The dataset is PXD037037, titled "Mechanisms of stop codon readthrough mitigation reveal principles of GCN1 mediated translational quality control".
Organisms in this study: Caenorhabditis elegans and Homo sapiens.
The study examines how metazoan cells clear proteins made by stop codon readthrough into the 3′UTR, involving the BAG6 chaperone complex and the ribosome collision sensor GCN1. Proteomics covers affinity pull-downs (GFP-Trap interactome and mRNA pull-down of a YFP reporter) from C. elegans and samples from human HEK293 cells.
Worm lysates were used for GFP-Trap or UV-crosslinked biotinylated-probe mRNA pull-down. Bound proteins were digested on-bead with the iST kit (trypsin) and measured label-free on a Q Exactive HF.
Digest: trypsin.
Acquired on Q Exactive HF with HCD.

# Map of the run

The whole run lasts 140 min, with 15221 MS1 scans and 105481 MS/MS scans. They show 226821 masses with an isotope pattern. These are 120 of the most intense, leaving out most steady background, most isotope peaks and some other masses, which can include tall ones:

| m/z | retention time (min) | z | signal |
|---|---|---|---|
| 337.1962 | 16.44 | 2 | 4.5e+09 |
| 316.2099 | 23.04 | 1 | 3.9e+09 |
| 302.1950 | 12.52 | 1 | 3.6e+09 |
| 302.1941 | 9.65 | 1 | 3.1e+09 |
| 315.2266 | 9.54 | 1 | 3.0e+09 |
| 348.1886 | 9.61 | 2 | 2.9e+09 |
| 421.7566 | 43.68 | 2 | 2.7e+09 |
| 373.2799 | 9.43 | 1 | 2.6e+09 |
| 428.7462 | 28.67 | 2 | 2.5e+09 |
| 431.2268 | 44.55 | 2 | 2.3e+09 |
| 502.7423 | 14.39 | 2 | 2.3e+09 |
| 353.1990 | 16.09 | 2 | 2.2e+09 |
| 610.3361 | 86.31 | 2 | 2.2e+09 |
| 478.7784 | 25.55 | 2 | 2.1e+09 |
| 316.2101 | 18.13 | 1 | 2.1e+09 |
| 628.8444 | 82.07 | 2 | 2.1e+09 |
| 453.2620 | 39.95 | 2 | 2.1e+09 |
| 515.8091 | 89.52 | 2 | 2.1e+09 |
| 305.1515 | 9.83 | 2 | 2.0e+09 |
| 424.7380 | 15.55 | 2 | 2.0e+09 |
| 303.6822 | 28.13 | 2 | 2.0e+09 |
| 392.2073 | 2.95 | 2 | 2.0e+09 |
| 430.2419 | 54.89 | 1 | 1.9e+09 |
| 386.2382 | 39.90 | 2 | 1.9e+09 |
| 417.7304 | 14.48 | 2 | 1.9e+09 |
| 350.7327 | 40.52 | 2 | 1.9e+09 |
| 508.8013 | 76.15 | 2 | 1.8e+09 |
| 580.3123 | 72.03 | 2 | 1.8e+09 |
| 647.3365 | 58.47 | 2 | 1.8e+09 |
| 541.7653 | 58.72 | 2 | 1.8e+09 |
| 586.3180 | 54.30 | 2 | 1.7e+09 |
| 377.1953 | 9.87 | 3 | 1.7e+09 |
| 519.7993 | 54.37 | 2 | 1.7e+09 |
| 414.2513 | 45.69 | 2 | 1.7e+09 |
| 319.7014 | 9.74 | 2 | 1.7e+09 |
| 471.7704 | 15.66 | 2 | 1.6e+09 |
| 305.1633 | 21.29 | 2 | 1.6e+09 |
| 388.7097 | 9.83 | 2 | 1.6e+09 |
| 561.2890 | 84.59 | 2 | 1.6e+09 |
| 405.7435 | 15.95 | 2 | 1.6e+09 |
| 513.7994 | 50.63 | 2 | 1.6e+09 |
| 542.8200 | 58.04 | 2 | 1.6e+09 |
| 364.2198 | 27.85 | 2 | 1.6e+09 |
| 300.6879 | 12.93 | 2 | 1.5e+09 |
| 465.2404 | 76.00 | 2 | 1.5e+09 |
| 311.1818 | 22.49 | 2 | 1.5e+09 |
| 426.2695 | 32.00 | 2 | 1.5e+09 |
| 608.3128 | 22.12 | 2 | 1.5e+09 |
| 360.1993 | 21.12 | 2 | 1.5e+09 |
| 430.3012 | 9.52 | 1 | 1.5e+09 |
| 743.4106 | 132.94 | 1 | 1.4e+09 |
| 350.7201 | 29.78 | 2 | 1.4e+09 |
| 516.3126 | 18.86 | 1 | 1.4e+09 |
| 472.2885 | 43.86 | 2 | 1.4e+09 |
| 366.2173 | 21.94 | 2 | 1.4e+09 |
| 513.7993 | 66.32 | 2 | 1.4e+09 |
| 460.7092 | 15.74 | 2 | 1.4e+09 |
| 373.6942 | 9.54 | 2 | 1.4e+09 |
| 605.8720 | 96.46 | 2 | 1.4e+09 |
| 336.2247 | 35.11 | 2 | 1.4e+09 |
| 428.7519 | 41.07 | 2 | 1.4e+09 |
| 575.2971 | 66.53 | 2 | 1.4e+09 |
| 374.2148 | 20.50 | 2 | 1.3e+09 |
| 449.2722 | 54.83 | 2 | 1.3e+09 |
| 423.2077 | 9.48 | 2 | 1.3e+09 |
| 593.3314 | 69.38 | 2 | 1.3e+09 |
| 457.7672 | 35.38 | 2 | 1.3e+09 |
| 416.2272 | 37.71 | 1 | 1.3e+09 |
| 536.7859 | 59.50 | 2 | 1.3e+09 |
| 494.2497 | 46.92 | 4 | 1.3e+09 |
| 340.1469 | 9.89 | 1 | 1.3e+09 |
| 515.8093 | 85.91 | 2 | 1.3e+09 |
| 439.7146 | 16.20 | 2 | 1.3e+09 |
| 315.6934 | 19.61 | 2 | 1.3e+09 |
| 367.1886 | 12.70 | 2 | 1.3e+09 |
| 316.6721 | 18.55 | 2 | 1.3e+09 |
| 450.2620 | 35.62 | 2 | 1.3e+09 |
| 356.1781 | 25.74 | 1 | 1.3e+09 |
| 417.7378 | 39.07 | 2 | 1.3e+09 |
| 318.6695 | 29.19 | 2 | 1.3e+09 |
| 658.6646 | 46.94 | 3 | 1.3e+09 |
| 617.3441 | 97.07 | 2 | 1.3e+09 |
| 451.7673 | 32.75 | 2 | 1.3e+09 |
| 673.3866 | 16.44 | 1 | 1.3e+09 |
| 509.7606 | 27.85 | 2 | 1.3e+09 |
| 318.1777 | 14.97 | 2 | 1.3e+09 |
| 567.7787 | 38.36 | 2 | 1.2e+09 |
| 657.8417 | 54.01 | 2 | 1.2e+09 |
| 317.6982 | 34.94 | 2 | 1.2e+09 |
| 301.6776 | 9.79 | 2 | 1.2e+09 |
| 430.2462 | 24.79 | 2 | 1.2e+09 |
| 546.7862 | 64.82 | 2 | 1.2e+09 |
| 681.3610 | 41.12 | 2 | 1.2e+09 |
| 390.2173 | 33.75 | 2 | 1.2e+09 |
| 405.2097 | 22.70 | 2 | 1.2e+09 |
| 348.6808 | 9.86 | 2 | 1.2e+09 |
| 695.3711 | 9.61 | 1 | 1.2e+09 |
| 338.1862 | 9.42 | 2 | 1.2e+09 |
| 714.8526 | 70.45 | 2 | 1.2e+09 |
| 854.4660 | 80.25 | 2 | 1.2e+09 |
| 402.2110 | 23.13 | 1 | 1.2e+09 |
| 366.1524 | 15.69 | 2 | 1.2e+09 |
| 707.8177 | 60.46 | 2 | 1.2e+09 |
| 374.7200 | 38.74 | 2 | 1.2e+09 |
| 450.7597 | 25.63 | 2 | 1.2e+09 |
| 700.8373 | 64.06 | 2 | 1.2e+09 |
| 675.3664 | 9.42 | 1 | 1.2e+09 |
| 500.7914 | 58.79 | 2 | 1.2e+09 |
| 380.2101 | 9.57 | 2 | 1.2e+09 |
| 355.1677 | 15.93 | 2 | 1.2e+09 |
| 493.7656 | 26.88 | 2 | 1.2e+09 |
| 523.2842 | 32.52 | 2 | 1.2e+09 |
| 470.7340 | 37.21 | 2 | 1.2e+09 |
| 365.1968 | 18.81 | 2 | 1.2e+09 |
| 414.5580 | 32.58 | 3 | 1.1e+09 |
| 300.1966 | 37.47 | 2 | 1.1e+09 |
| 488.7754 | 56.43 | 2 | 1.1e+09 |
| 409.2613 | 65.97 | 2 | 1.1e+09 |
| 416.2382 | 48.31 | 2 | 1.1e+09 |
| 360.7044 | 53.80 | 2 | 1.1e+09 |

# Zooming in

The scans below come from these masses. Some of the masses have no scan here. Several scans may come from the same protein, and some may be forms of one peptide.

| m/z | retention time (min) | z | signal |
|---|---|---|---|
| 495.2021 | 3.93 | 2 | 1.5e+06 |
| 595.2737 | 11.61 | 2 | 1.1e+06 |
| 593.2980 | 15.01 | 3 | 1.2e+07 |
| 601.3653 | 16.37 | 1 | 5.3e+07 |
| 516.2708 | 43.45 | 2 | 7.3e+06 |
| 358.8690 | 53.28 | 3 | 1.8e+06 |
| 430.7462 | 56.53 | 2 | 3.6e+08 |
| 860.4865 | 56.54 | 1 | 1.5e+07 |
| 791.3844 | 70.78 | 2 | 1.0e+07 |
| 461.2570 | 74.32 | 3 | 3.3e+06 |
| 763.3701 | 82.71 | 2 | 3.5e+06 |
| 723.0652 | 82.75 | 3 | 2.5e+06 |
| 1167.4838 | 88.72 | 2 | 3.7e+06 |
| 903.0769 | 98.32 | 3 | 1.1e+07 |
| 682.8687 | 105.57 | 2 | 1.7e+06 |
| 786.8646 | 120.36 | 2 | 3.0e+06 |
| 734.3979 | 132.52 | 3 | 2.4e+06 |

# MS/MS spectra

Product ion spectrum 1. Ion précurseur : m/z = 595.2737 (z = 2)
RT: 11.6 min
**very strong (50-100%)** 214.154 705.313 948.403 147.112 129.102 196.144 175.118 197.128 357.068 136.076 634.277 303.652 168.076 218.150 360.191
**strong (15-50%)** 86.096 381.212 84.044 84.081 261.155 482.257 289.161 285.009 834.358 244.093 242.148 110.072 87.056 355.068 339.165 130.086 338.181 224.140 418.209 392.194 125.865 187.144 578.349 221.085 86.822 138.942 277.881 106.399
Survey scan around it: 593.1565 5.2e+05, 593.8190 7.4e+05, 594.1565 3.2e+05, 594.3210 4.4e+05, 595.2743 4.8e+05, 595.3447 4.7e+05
Rank 1: QLNEASEENR
Match probability: 99%
Source protein: Coiled-coil domain-containing protein 138 (CCDC138, Q96M89, Homo sapiens)
Fragment annotation: 84.044 immonium E-H2O, 86.096 immonium L/I, 87.056 immonium N, 175.118 y1+, 214.154 a2+, 224.140 b2-H2O+, 242.148 b2+, 289.161 y2+, 338.181 b3-H2O+, 339.165 b3-NH3+, 418.209 y3+, 634.277 y5+, 705.313 y6+, 834.358 y7+, 948.403 y8+

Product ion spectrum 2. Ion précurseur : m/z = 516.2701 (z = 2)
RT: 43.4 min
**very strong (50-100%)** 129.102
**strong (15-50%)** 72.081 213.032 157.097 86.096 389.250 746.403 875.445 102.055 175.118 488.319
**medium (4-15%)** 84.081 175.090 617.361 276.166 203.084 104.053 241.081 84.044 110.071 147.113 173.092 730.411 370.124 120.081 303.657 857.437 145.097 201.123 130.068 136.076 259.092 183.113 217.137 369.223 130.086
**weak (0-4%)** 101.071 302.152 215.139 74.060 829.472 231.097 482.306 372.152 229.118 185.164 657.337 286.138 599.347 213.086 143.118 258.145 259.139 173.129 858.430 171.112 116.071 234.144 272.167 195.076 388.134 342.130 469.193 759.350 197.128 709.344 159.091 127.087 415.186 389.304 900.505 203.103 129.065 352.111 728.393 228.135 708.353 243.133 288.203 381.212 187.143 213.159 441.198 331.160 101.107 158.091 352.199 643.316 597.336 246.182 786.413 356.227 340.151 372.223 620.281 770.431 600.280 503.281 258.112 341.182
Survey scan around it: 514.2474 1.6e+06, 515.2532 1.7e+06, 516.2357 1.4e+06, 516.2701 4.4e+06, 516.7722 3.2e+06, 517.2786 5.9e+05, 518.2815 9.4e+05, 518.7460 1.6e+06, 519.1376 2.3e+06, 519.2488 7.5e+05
Rank 1: GVEEEVLTR
Match probability: 99%
Source protein: Coiled-coil domain-containing protein 138 (CCDC138, Q96M89, Homo sapiens)
Fragment annotation: 72.081 immonium V, 74.060 immonium T, 84.044 immonium E-H2O, 86.096 immonium L/I, 102.055 immonium E, 129.102 a2+, 157.097 b2+, 158.091 y1-NH3+, 175.118 y1+, 185.164 VL-CO internal, 187.143 LT-CO internal, 197.128 LT-H2O internal, 201.123 VE-CO internal, 213.159 VL internal, 215.139 LT internal, 229.118 VE internal, 231.097 EE-CO internal, 241.081 EE-H2O internal, 258.145 a3+, 259.092 EE internal, 259.139 y2-NH3+, 276.166 y2+, 286.138 b3+, 370.124 EEE-H2O internal, 372.223 y3-NH3+, 388.134 EEE internal, 389.250 y3+, 415.186 b4+, 488.319 y4+, 599.347 y5-H2O+, 617.361 y5+, 728.393 y6-H2O+, 746.403 y6+, 875.445 y7+

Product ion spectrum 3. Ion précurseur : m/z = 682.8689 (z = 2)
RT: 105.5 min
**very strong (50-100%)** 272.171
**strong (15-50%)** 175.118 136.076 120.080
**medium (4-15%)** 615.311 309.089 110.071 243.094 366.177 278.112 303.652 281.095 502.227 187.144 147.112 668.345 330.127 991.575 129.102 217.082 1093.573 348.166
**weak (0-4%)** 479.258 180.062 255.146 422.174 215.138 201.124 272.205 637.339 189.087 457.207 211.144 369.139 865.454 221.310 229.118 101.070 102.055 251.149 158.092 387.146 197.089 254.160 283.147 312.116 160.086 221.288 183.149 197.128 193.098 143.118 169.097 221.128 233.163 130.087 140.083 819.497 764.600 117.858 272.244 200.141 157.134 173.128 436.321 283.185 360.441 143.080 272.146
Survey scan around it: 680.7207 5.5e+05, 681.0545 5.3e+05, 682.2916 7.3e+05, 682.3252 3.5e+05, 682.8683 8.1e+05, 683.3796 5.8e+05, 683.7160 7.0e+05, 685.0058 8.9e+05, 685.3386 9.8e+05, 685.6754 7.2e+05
Rank 1: [-17.0265]-QIYNLIHLDPR
Match probability: 99%
Source protein: Protein fem-1 homolog B (FEM1B, Q9UK73, Homo sapiens)
Fragment annotation: 101.070 immonium Q, 110.071 immonium H, 136.076 immonium Y, 158.092 y1-NH3+, 175.118 y1+, 197.128 a2+, 201.124 LD-CO internal, 229.118 LD internal, 251.149 IH internal, 254.160 y2-H2O+, 255.146 y2-NH3+, 272.171 y2+, 278.112 YN internal, 366.177 HLD internal, 479.258 IHLD internal, 502.227 b4+, 615.311 b5+, 637.339 y5+, 865.454 b7+, 1093.573 b9+

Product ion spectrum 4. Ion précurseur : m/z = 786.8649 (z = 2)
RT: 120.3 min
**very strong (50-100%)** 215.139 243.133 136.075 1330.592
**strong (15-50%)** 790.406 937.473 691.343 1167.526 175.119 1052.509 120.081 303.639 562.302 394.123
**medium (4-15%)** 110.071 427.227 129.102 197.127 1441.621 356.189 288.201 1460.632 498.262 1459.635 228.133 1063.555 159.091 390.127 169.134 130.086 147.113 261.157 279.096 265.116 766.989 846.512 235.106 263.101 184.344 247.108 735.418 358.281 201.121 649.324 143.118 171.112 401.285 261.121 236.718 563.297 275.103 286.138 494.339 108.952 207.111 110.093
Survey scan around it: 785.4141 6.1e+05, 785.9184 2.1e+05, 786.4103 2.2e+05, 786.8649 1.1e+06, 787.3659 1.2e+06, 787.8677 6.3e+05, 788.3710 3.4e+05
Rank 1: unidentified

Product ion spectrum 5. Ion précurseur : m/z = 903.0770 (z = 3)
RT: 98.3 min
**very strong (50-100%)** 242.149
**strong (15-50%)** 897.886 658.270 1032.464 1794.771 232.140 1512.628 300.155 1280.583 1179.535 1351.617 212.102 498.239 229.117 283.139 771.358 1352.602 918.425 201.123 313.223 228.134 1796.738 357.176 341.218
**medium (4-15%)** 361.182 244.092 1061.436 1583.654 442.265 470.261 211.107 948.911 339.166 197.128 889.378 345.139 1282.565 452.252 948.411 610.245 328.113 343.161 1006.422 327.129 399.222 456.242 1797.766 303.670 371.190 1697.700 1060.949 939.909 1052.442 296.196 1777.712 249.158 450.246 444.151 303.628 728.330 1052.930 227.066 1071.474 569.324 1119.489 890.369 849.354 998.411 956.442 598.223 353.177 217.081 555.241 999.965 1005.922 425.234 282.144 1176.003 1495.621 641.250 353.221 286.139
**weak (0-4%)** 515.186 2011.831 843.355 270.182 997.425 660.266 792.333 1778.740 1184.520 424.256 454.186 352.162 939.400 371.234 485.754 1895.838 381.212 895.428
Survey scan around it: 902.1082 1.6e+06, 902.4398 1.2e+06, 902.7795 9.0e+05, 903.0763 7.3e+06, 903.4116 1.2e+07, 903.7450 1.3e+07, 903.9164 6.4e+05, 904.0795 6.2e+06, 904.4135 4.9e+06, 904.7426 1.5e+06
Rank 1: unassigned

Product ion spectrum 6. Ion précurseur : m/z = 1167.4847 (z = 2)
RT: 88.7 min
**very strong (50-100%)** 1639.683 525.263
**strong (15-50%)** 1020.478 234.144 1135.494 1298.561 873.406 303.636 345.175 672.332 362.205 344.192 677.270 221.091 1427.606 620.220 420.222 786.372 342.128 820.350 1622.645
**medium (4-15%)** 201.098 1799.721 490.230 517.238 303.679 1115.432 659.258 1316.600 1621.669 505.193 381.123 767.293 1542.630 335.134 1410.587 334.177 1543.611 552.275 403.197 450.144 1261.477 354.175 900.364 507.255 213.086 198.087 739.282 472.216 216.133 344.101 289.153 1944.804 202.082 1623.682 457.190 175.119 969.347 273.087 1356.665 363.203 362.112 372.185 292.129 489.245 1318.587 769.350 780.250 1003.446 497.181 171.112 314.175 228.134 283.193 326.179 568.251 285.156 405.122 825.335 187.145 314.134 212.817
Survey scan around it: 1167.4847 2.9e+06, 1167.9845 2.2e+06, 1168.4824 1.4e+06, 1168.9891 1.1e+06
Rank 1: YGLGGSC[+57.0215]PDEYDFSNFYQSK
Match probability: 99%
Source protein: Coiled-coil domain-containing protein 138 (CCDC138, Q96M89, Homo sapiens)
Fragment annotation: 171.112 GL internal, 202.082 SN internal, 213.086 PD internal, 216.133 y2-H2O+, 221.091 b2+, 228.134 GLG internal, 234.144 y2+, 285.156 GLGG internal, 292.129 YQ internal, 334.177 b3+, 342.128 PDE internal, 344.192 y3-H2O+, 345.175 y3-NH3+, 362.112 GGSC[+57.0215] internal, 362.205 y3+, 505.193 PDEY internal, 507.255 y4-H2O+, 517.238 b6-H2O+, 525.263 y4+, 620.220 PDEYD internal, 672.332 y5+, 677.270 b7-H2O+, 769.350 y6-NH3+, 786.372 y6+, 820.350 y13++, 873.406 y7+, 900.364 y14++, 1003.446 y8-NH3+, 1020.478 y8+, 1135.494 y9+, 1298.561 y10+, 1410.587 y11-NH3+, 1427.606 y11+, 1542.630 y12+, 1621.669 y13-H2O+, 1622.645 y13-NH3+, 1639.683 y13+, 1799.721 y14+

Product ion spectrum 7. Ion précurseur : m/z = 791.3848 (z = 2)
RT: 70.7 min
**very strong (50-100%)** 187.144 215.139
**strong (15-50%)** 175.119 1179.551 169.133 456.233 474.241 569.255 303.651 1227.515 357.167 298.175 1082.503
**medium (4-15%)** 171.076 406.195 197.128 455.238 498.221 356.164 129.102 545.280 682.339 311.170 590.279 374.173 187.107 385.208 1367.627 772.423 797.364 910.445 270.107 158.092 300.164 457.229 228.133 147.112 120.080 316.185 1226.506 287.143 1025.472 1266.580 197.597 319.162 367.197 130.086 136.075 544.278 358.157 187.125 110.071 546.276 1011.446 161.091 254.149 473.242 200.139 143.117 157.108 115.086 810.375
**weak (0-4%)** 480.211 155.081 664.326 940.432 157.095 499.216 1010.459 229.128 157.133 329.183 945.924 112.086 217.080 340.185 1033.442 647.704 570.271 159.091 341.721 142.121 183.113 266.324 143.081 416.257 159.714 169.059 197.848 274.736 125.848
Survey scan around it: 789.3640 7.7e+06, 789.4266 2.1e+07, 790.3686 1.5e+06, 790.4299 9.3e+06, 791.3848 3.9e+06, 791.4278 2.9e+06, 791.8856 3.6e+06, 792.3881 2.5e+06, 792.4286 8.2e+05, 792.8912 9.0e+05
Rank 1: TLTSPGDLDIYSGDK
Match probability: 99%
Source protein: Coiled-coil domain-containing protein 138 (CCDC138, Q96M89, Homo sapiens)
Fragment annotation: 129.102 y1-H2O+, 130.086 y1-NH3+, 136.075 immonium Y, 147.112 y1+, 155.081 PG internal, 187.144 a2+, 197.128 b2-H2O+, 215.139 b2+, 270.107 PGD internal, 298.175 b3-H2O+, 316.185 b3+, 319.162 y3+, 385.208 b4-H2O+, 406.195 y4+, 457.229 DLDI internal, 498.221 PGDLD internal, 569.255 y5+, 590.279 y11++, 664.326 y6-H2O+, 682.339 y6+, 797.364 y7+, 910.445 y8+, 1025.472 y9+, 1082.503 y10+, 1179.551 y11+, 1266.580 y12+, 1367.627 y13+

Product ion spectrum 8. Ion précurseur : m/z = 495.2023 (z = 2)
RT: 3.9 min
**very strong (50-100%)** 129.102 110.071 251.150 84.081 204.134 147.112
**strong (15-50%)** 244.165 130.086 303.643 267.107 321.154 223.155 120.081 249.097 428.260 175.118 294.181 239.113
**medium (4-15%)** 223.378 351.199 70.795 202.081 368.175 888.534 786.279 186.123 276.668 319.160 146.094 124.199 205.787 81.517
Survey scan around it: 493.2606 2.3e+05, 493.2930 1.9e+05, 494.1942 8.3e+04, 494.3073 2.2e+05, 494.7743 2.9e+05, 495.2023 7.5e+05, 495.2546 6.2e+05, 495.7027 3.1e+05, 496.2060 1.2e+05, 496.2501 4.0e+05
Rank 1: HEESGMDGK
Match probability: 95%
Source protein: Coiled-coil domain-containing protein 138 (CCDC138, Q96M89, Homo sapiens)
Fragment annotation: 84.081 immonium K-NH3, 110.071 immonium H, 129.102 y1-H2O+, 130.086 y1-NH3+, 147.112 y1+, 186.123 y2-H2O+, 204.134 y2+, 239.113 a2+, 249.097 b2-H2O+, 267.107 b2+, 319.160 y3+

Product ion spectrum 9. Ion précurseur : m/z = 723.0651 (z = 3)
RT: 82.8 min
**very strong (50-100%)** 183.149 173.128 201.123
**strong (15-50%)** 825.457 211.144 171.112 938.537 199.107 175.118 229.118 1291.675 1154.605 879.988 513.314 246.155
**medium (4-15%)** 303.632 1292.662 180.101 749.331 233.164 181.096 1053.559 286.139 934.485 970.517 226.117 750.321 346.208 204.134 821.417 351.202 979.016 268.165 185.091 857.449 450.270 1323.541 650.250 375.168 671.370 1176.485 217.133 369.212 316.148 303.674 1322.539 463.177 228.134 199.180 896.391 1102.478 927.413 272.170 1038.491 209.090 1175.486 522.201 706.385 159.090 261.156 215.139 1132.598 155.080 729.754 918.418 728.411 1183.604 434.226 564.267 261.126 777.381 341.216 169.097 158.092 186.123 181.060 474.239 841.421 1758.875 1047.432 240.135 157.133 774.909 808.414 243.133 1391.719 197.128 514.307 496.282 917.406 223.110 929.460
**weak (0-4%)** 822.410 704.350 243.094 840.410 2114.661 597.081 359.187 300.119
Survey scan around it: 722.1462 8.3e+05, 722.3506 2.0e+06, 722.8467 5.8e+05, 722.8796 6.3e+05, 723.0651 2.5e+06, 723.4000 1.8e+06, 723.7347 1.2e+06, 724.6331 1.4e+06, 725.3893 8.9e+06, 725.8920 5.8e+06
Rank 1: PLPTPIGTVHTDLPSQPQLR
Match probability: 99%
Source protein: Casein kinase I isoform gamma-2 (CSNK1G2, P78368, Homo sapiens)
Fragment annotation: 158.092 y1-NH3+, 175.118 y1+, 183.149 a2+, 211.144 b2+, 268.165 PIG internal, 369.212 TPIG internal, 496.282 y4-NH3+, 513.314 y4+, 728.411 y6+, 774.909 y14++, 825.457 y7+, 879.988 y16++, 938.537 y8+, 970.517 y18-NH3++, 979.016 y18++, 1053.559 y9+, 1154.605 y10+, 1291.675 y11+

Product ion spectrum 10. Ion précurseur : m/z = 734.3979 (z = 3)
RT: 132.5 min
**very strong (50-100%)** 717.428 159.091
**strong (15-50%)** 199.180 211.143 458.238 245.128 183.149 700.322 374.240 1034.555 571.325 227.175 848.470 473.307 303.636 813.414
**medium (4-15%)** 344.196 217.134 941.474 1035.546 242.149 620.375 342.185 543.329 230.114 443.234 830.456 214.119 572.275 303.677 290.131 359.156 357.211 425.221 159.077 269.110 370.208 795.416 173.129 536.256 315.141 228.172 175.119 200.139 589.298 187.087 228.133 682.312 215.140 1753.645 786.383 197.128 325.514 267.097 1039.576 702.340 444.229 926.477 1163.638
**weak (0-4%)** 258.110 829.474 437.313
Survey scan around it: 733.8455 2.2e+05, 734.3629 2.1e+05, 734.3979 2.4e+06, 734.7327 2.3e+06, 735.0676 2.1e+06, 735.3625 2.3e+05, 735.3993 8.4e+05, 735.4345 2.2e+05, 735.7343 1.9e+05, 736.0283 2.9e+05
Rank 1: LLPLMTEQLQWMPFVNIK
Match probability: 99%
Source protein: Coiled-coil domain-containing protein 138 (CCDC138, Q96M89, Homo sapiens)
Fragment annotation: 159.091 immonium W, 183.149 LP-CO internal, 199.180 a2+, 200.139 NI-CO internal, 211.143 LP internal, 214.119 VN internal, 217.134 PF-CO internal, 227.175 b2+, 228.133 NI internal, 230.114 EQ-CO internal, 242.149 QL internal, 245.128 PF internal, 258.110 EQ internal, 342.185 PLM internal, 344.196 PFV internal, 357.211 y3-NH3+, 359.156 TEQ internal, 370.208 QLQ internal, 374.240 y3+, 437.313 b4+, 443.234 PLMT internal, 458.238 PFVN internal, 473.307 y4+, 571.325 PFVNI internal, 572.275 PLMTE internal, 620.375 y5+, 717.428 y6+, 848.470 y7+, 1034.555 y8+, 1035.546 y17-H2O++, 1039.576 b9+

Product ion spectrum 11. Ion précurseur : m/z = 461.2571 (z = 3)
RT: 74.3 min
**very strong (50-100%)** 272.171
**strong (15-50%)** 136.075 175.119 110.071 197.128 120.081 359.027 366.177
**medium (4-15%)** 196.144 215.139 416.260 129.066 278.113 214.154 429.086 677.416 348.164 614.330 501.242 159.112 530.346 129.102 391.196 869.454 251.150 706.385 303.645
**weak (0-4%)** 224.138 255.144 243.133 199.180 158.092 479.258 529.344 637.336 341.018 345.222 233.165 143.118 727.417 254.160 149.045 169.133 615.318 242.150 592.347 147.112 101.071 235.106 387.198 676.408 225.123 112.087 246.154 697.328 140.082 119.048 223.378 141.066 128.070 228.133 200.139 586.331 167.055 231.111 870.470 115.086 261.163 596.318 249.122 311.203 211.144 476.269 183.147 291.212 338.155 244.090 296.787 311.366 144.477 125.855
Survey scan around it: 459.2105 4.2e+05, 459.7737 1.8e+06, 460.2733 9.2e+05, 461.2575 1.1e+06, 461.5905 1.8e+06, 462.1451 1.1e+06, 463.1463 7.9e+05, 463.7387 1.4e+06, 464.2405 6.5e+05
Compared with scan 3, the neutral mass is about 17.03 Da heavier. Shared peaks include that scan's y1+, y2+ and y5+.
Rank 1: QIYNLIHLDPR
Match probability: 98%
Source protein: Protein fem-1 homolog B (FEM1B, Q9UK73, Homo sapiens)
Fragment annotation: 101.071 a1+, 110.071 immonium H, 112.087 immonium R-NH3, 136.075 immonium Y, 158.092 y1-NH3+, 175.119 y1+, 200.139 NL-CO internal, 214.154 a2+, 224.138 b2-H2O+, 225.123 b2-NH3+, 228.133 NL internal, 242.150 b2+, 251.150 IH internal, 254.160 y2-H2O+, 255.144 y2-NH3+, 272.171 y2+, 278.113 YN internal, 366.177 HLD internal, 387.198 y3+, 391.196 IYN internal, 479.258 IHLD internal, 501.242 b4-H2O+, 614.330 b5-H2O+, 615.318 b5-NH3+, 637.336 y5+, 727.417 b6-H2O+

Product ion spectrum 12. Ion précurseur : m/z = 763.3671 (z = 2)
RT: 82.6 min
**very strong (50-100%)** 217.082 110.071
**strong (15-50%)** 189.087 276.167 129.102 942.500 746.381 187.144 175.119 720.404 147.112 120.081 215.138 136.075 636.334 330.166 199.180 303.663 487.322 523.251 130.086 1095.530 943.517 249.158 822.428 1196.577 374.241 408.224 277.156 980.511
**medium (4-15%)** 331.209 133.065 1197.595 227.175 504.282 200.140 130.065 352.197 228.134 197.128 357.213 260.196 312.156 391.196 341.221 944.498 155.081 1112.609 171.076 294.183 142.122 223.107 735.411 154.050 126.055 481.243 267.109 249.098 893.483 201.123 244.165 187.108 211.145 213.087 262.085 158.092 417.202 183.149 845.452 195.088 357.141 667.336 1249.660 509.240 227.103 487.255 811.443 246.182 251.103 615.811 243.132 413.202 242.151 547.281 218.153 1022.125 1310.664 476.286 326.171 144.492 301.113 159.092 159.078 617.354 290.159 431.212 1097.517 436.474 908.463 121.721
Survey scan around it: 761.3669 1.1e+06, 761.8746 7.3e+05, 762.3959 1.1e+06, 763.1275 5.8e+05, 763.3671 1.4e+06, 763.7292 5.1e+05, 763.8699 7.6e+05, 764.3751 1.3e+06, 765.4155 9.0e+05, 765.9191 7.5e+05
Rank 1: SELTDSASVLDNFK
Match probability: 90%
Source protein: Striatin (STRN, O43815, Homo sapiens)
Fragment annotation: 120.081 immonium F, 129.102 y1-H2O+, 130.086 y1-NH3+, 147.112 y1+, 189.087 a2+, 217.082 b2+, 277.156 y2-NH3+, 294.183 y2+, 312.156 b3-H2O+, 330.166 b3+, 391.196 y3-NH3+, 408.224 y3+, 413.202 b4-H2O+, 431.212 b4+, 523.251 y4+, 636.334 y5+, 822.428 y7+, 980.511 y9+, 1095.530 y10+, 1196.577 y11+

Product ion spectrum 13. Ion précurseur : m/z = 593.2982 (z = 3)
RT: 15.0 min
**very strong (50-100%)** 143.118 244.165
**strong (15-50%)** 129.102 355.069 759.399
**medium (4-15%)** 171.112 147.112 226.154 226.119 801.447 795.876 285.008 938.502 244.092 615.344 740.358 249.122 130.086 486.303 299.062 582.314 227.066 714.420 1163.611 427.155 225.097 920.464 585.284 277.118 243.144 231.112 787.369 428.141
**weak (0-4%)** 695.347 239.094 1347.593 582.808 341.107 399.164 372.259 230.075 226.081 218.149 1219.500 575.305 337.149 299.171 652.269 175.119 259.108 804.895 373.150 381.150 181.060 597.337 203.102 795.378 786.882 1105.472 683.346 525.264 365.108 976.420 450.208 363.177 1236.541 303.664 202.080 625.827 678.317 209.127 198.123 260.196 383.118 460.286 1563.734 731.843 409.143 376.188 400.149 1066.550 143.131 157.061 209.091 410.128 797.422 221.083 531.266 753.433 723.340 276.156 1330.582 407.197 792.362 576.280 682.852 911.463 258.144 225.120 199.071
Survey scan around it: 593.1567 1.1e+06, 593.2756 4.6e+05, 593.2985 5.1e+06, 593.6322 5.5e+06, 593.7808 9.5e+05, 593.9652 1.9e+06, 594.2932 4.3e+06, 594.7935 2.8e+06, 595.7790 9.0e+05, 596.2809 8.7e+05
Rank 1: GIQDNSPQHSVENKPK
Match probability: 99%
Source protein: Coiled-coil domain-containing protein 138 (CCDC138, Q96M89, Homo sapiens)
Fragment annotation: 129.102 y1-H2O+, 130.086 y1-NH3+, 143.118 a2+, 147.112 y1+, 171.112 b2+, 198.123 PQ-CO internal, 202.080 NS internal, 225.097 HS internal, 226.119 PQ internal, 226.154 y2-H2O+, 230.075 DN internal, 243.144 NK internal, 244.092 QD internal, 244.165 y2+, 299.171 b3+, 363.177 PQH internal, 372.259 y3+, 450.208 SPQH internal, 486.303 y4+, 582.314 y10++, 597.337 y5-H2O+, 615.344 y5+, 625.827 y11++, 678.317 PQHSVE internal, 682.852 y12++, 731.843 y13-NH3++, 740.358 y13++, 795.378 y14-H2O++, 795.876 y14-NH3++, 801.447 y7+, 938.502 y8+, 1163.611 y10+

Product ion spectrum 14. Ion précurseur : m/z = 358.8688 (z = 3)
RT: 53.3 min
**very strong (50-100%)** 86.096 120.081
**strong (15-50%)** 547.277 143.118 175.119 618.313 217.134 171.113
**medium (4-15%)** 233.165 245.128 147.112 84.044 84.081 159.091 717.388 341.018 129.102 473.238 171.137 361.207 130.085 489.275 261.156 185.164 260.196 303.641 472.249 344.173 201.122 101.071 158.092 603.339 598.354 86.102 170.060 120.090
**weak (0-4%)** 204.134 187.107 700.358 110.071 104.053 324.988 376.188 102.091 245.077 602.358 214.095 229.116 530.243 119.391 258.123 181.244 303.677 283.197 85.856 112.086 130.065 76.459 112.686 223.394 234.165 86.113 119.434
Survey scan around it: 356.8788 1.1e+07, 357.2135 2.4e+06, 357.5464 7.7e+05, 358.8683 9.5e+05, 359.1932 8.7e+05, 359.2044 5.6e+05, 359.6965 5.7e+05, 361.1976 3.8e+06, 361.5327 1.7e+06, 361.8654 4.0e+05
Rank 1: PFLDIQK[+58.0055]R
Match probability: 70%
Source protein: NADH dehydrogenase [ubiquinone] iron-sulfur protein 5 (NDUFS5, O43920, Homo sapiens), if the peptide is right
Fragment annotation: 84.044 immonium Q-NH3, 86.096 immonium L/I, 101.071 immonium Q, 112.086 immonium R-NH3, 120.081 immonium F, 158.092 y1-NH3+, 175.119 y1+, 201.122 LD-CO internal, 217.134 a2+, 229.116 LD internal, 245.128 b2+, 376.188 FLD internal, 472.249 y3-NH3+, 473.238 b4+, 489.275 y3+, 602.358 y4+, 700.358 y5-NH3+, 717.388 y5+

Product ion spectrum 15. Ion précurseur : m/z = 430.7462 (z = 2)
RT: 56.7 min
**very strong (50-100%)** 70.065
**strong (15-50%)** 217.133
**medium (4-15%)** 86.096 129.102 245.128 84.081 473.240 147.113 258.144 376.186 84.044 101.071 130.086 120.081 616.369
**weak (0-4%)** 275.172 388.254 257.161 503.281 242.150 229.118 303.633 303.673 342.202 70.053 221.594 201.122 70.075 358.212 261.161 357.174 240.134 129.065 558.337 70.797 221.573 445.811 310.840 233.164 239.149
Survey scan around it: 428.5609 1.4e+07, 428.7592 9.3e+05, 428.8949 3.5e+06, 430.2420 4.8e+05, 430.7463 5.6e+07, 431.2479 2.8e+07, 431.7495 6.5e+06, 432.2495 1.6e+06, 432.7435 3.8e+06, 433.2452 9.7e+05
Rank 1: PFLDIQK
Match probability: 99%
Source protein: NADH dehydrogenase [ubiquinone] iron-sulfur protein 5 (NDUFS5, O43920, Homo sapiens)
Fragment annotation: 70.065 immonium P, 84.044 immonium Q-NH3, 84.081 immonium K-NH3, 86.096 immonium L/I, 101.071 immonium Q, 120.081 immonium F, 129.102 y1-H2O+, 130.086 y1-NH3+, 147.113 y1+, 201.122 LD-CO internal, 217.133 a2+, 229.118 LD internal, 233.164 FL-CO internal, 242.150 IQ internal, 245.128 b2+, 257.161 y2-H2O+, 258.144 y2-NH3+, 261.161 FL internal, 275.172 y2+, 342.202 LDI internal, 358.212 b3+, 376.186 FLD internal, 388.254 y3+, 473.240 b4+, 503.281 y4+, 616.369 y5+

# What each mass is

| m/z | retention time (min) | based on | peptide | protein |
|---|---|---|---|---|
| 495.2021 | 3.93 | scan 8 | HEESGMDGK | CCDC138 |
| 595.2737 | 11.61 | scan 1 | QLNEASEENR | CCDC138 |
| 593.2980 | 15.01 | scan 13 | GIQDNSPQHSVENKPK | CCDC138 |
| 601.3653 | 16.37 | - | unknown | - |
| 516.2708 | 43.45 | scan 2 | GVEEEVLTR | CCDC138 |
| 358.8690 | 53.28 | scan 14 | PFLDIQK[+58.0055]R (uncertain) | NDUFS5, if the peptide is right |
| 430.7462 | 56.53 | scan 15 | PFLDIQK | NDUFS5 |
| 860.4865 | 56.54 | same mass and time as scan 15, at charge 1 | PFLDIQK | NDUFS5 |
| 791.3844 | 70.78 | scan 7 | TLTSPGDLDIYSGDK | CCDC138 |
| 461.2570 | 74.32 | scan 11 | QIYNLIHLDPR | FEM1B |
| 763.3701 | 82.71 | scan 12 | SELTDSASVLDNFK | STRN |
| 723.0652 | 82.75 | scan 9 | PLPTPIGTVHTDLPSQPQLR | CSNK1G2 |
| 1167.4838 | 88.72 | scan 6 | YGLGGSC[+57.0215]PDEYDFSNFYQSK | CCDC138 |
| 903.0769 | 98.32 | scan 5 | unknown | - |
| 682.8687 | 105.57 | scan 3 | [-17.0265]-QIYNLIHLDPR | FEM1B |
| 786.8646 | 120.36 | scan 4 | unknown | - |
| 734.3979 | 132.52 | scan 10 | LLPLMTEQLQWMPFVNIK | CCDC138 |

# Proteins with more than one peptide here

- Scans 1, 2, 6, 7, 8, 10 and 13: 7 peptides of Coiled-coil domain-containing protein 138 (CCDC138, Q96M89, Homo sapiens). These scans cover residues 22-41, 46-60, 231-239, 285-294, 375-383, 403-420 and 464-479 of its 665 residues.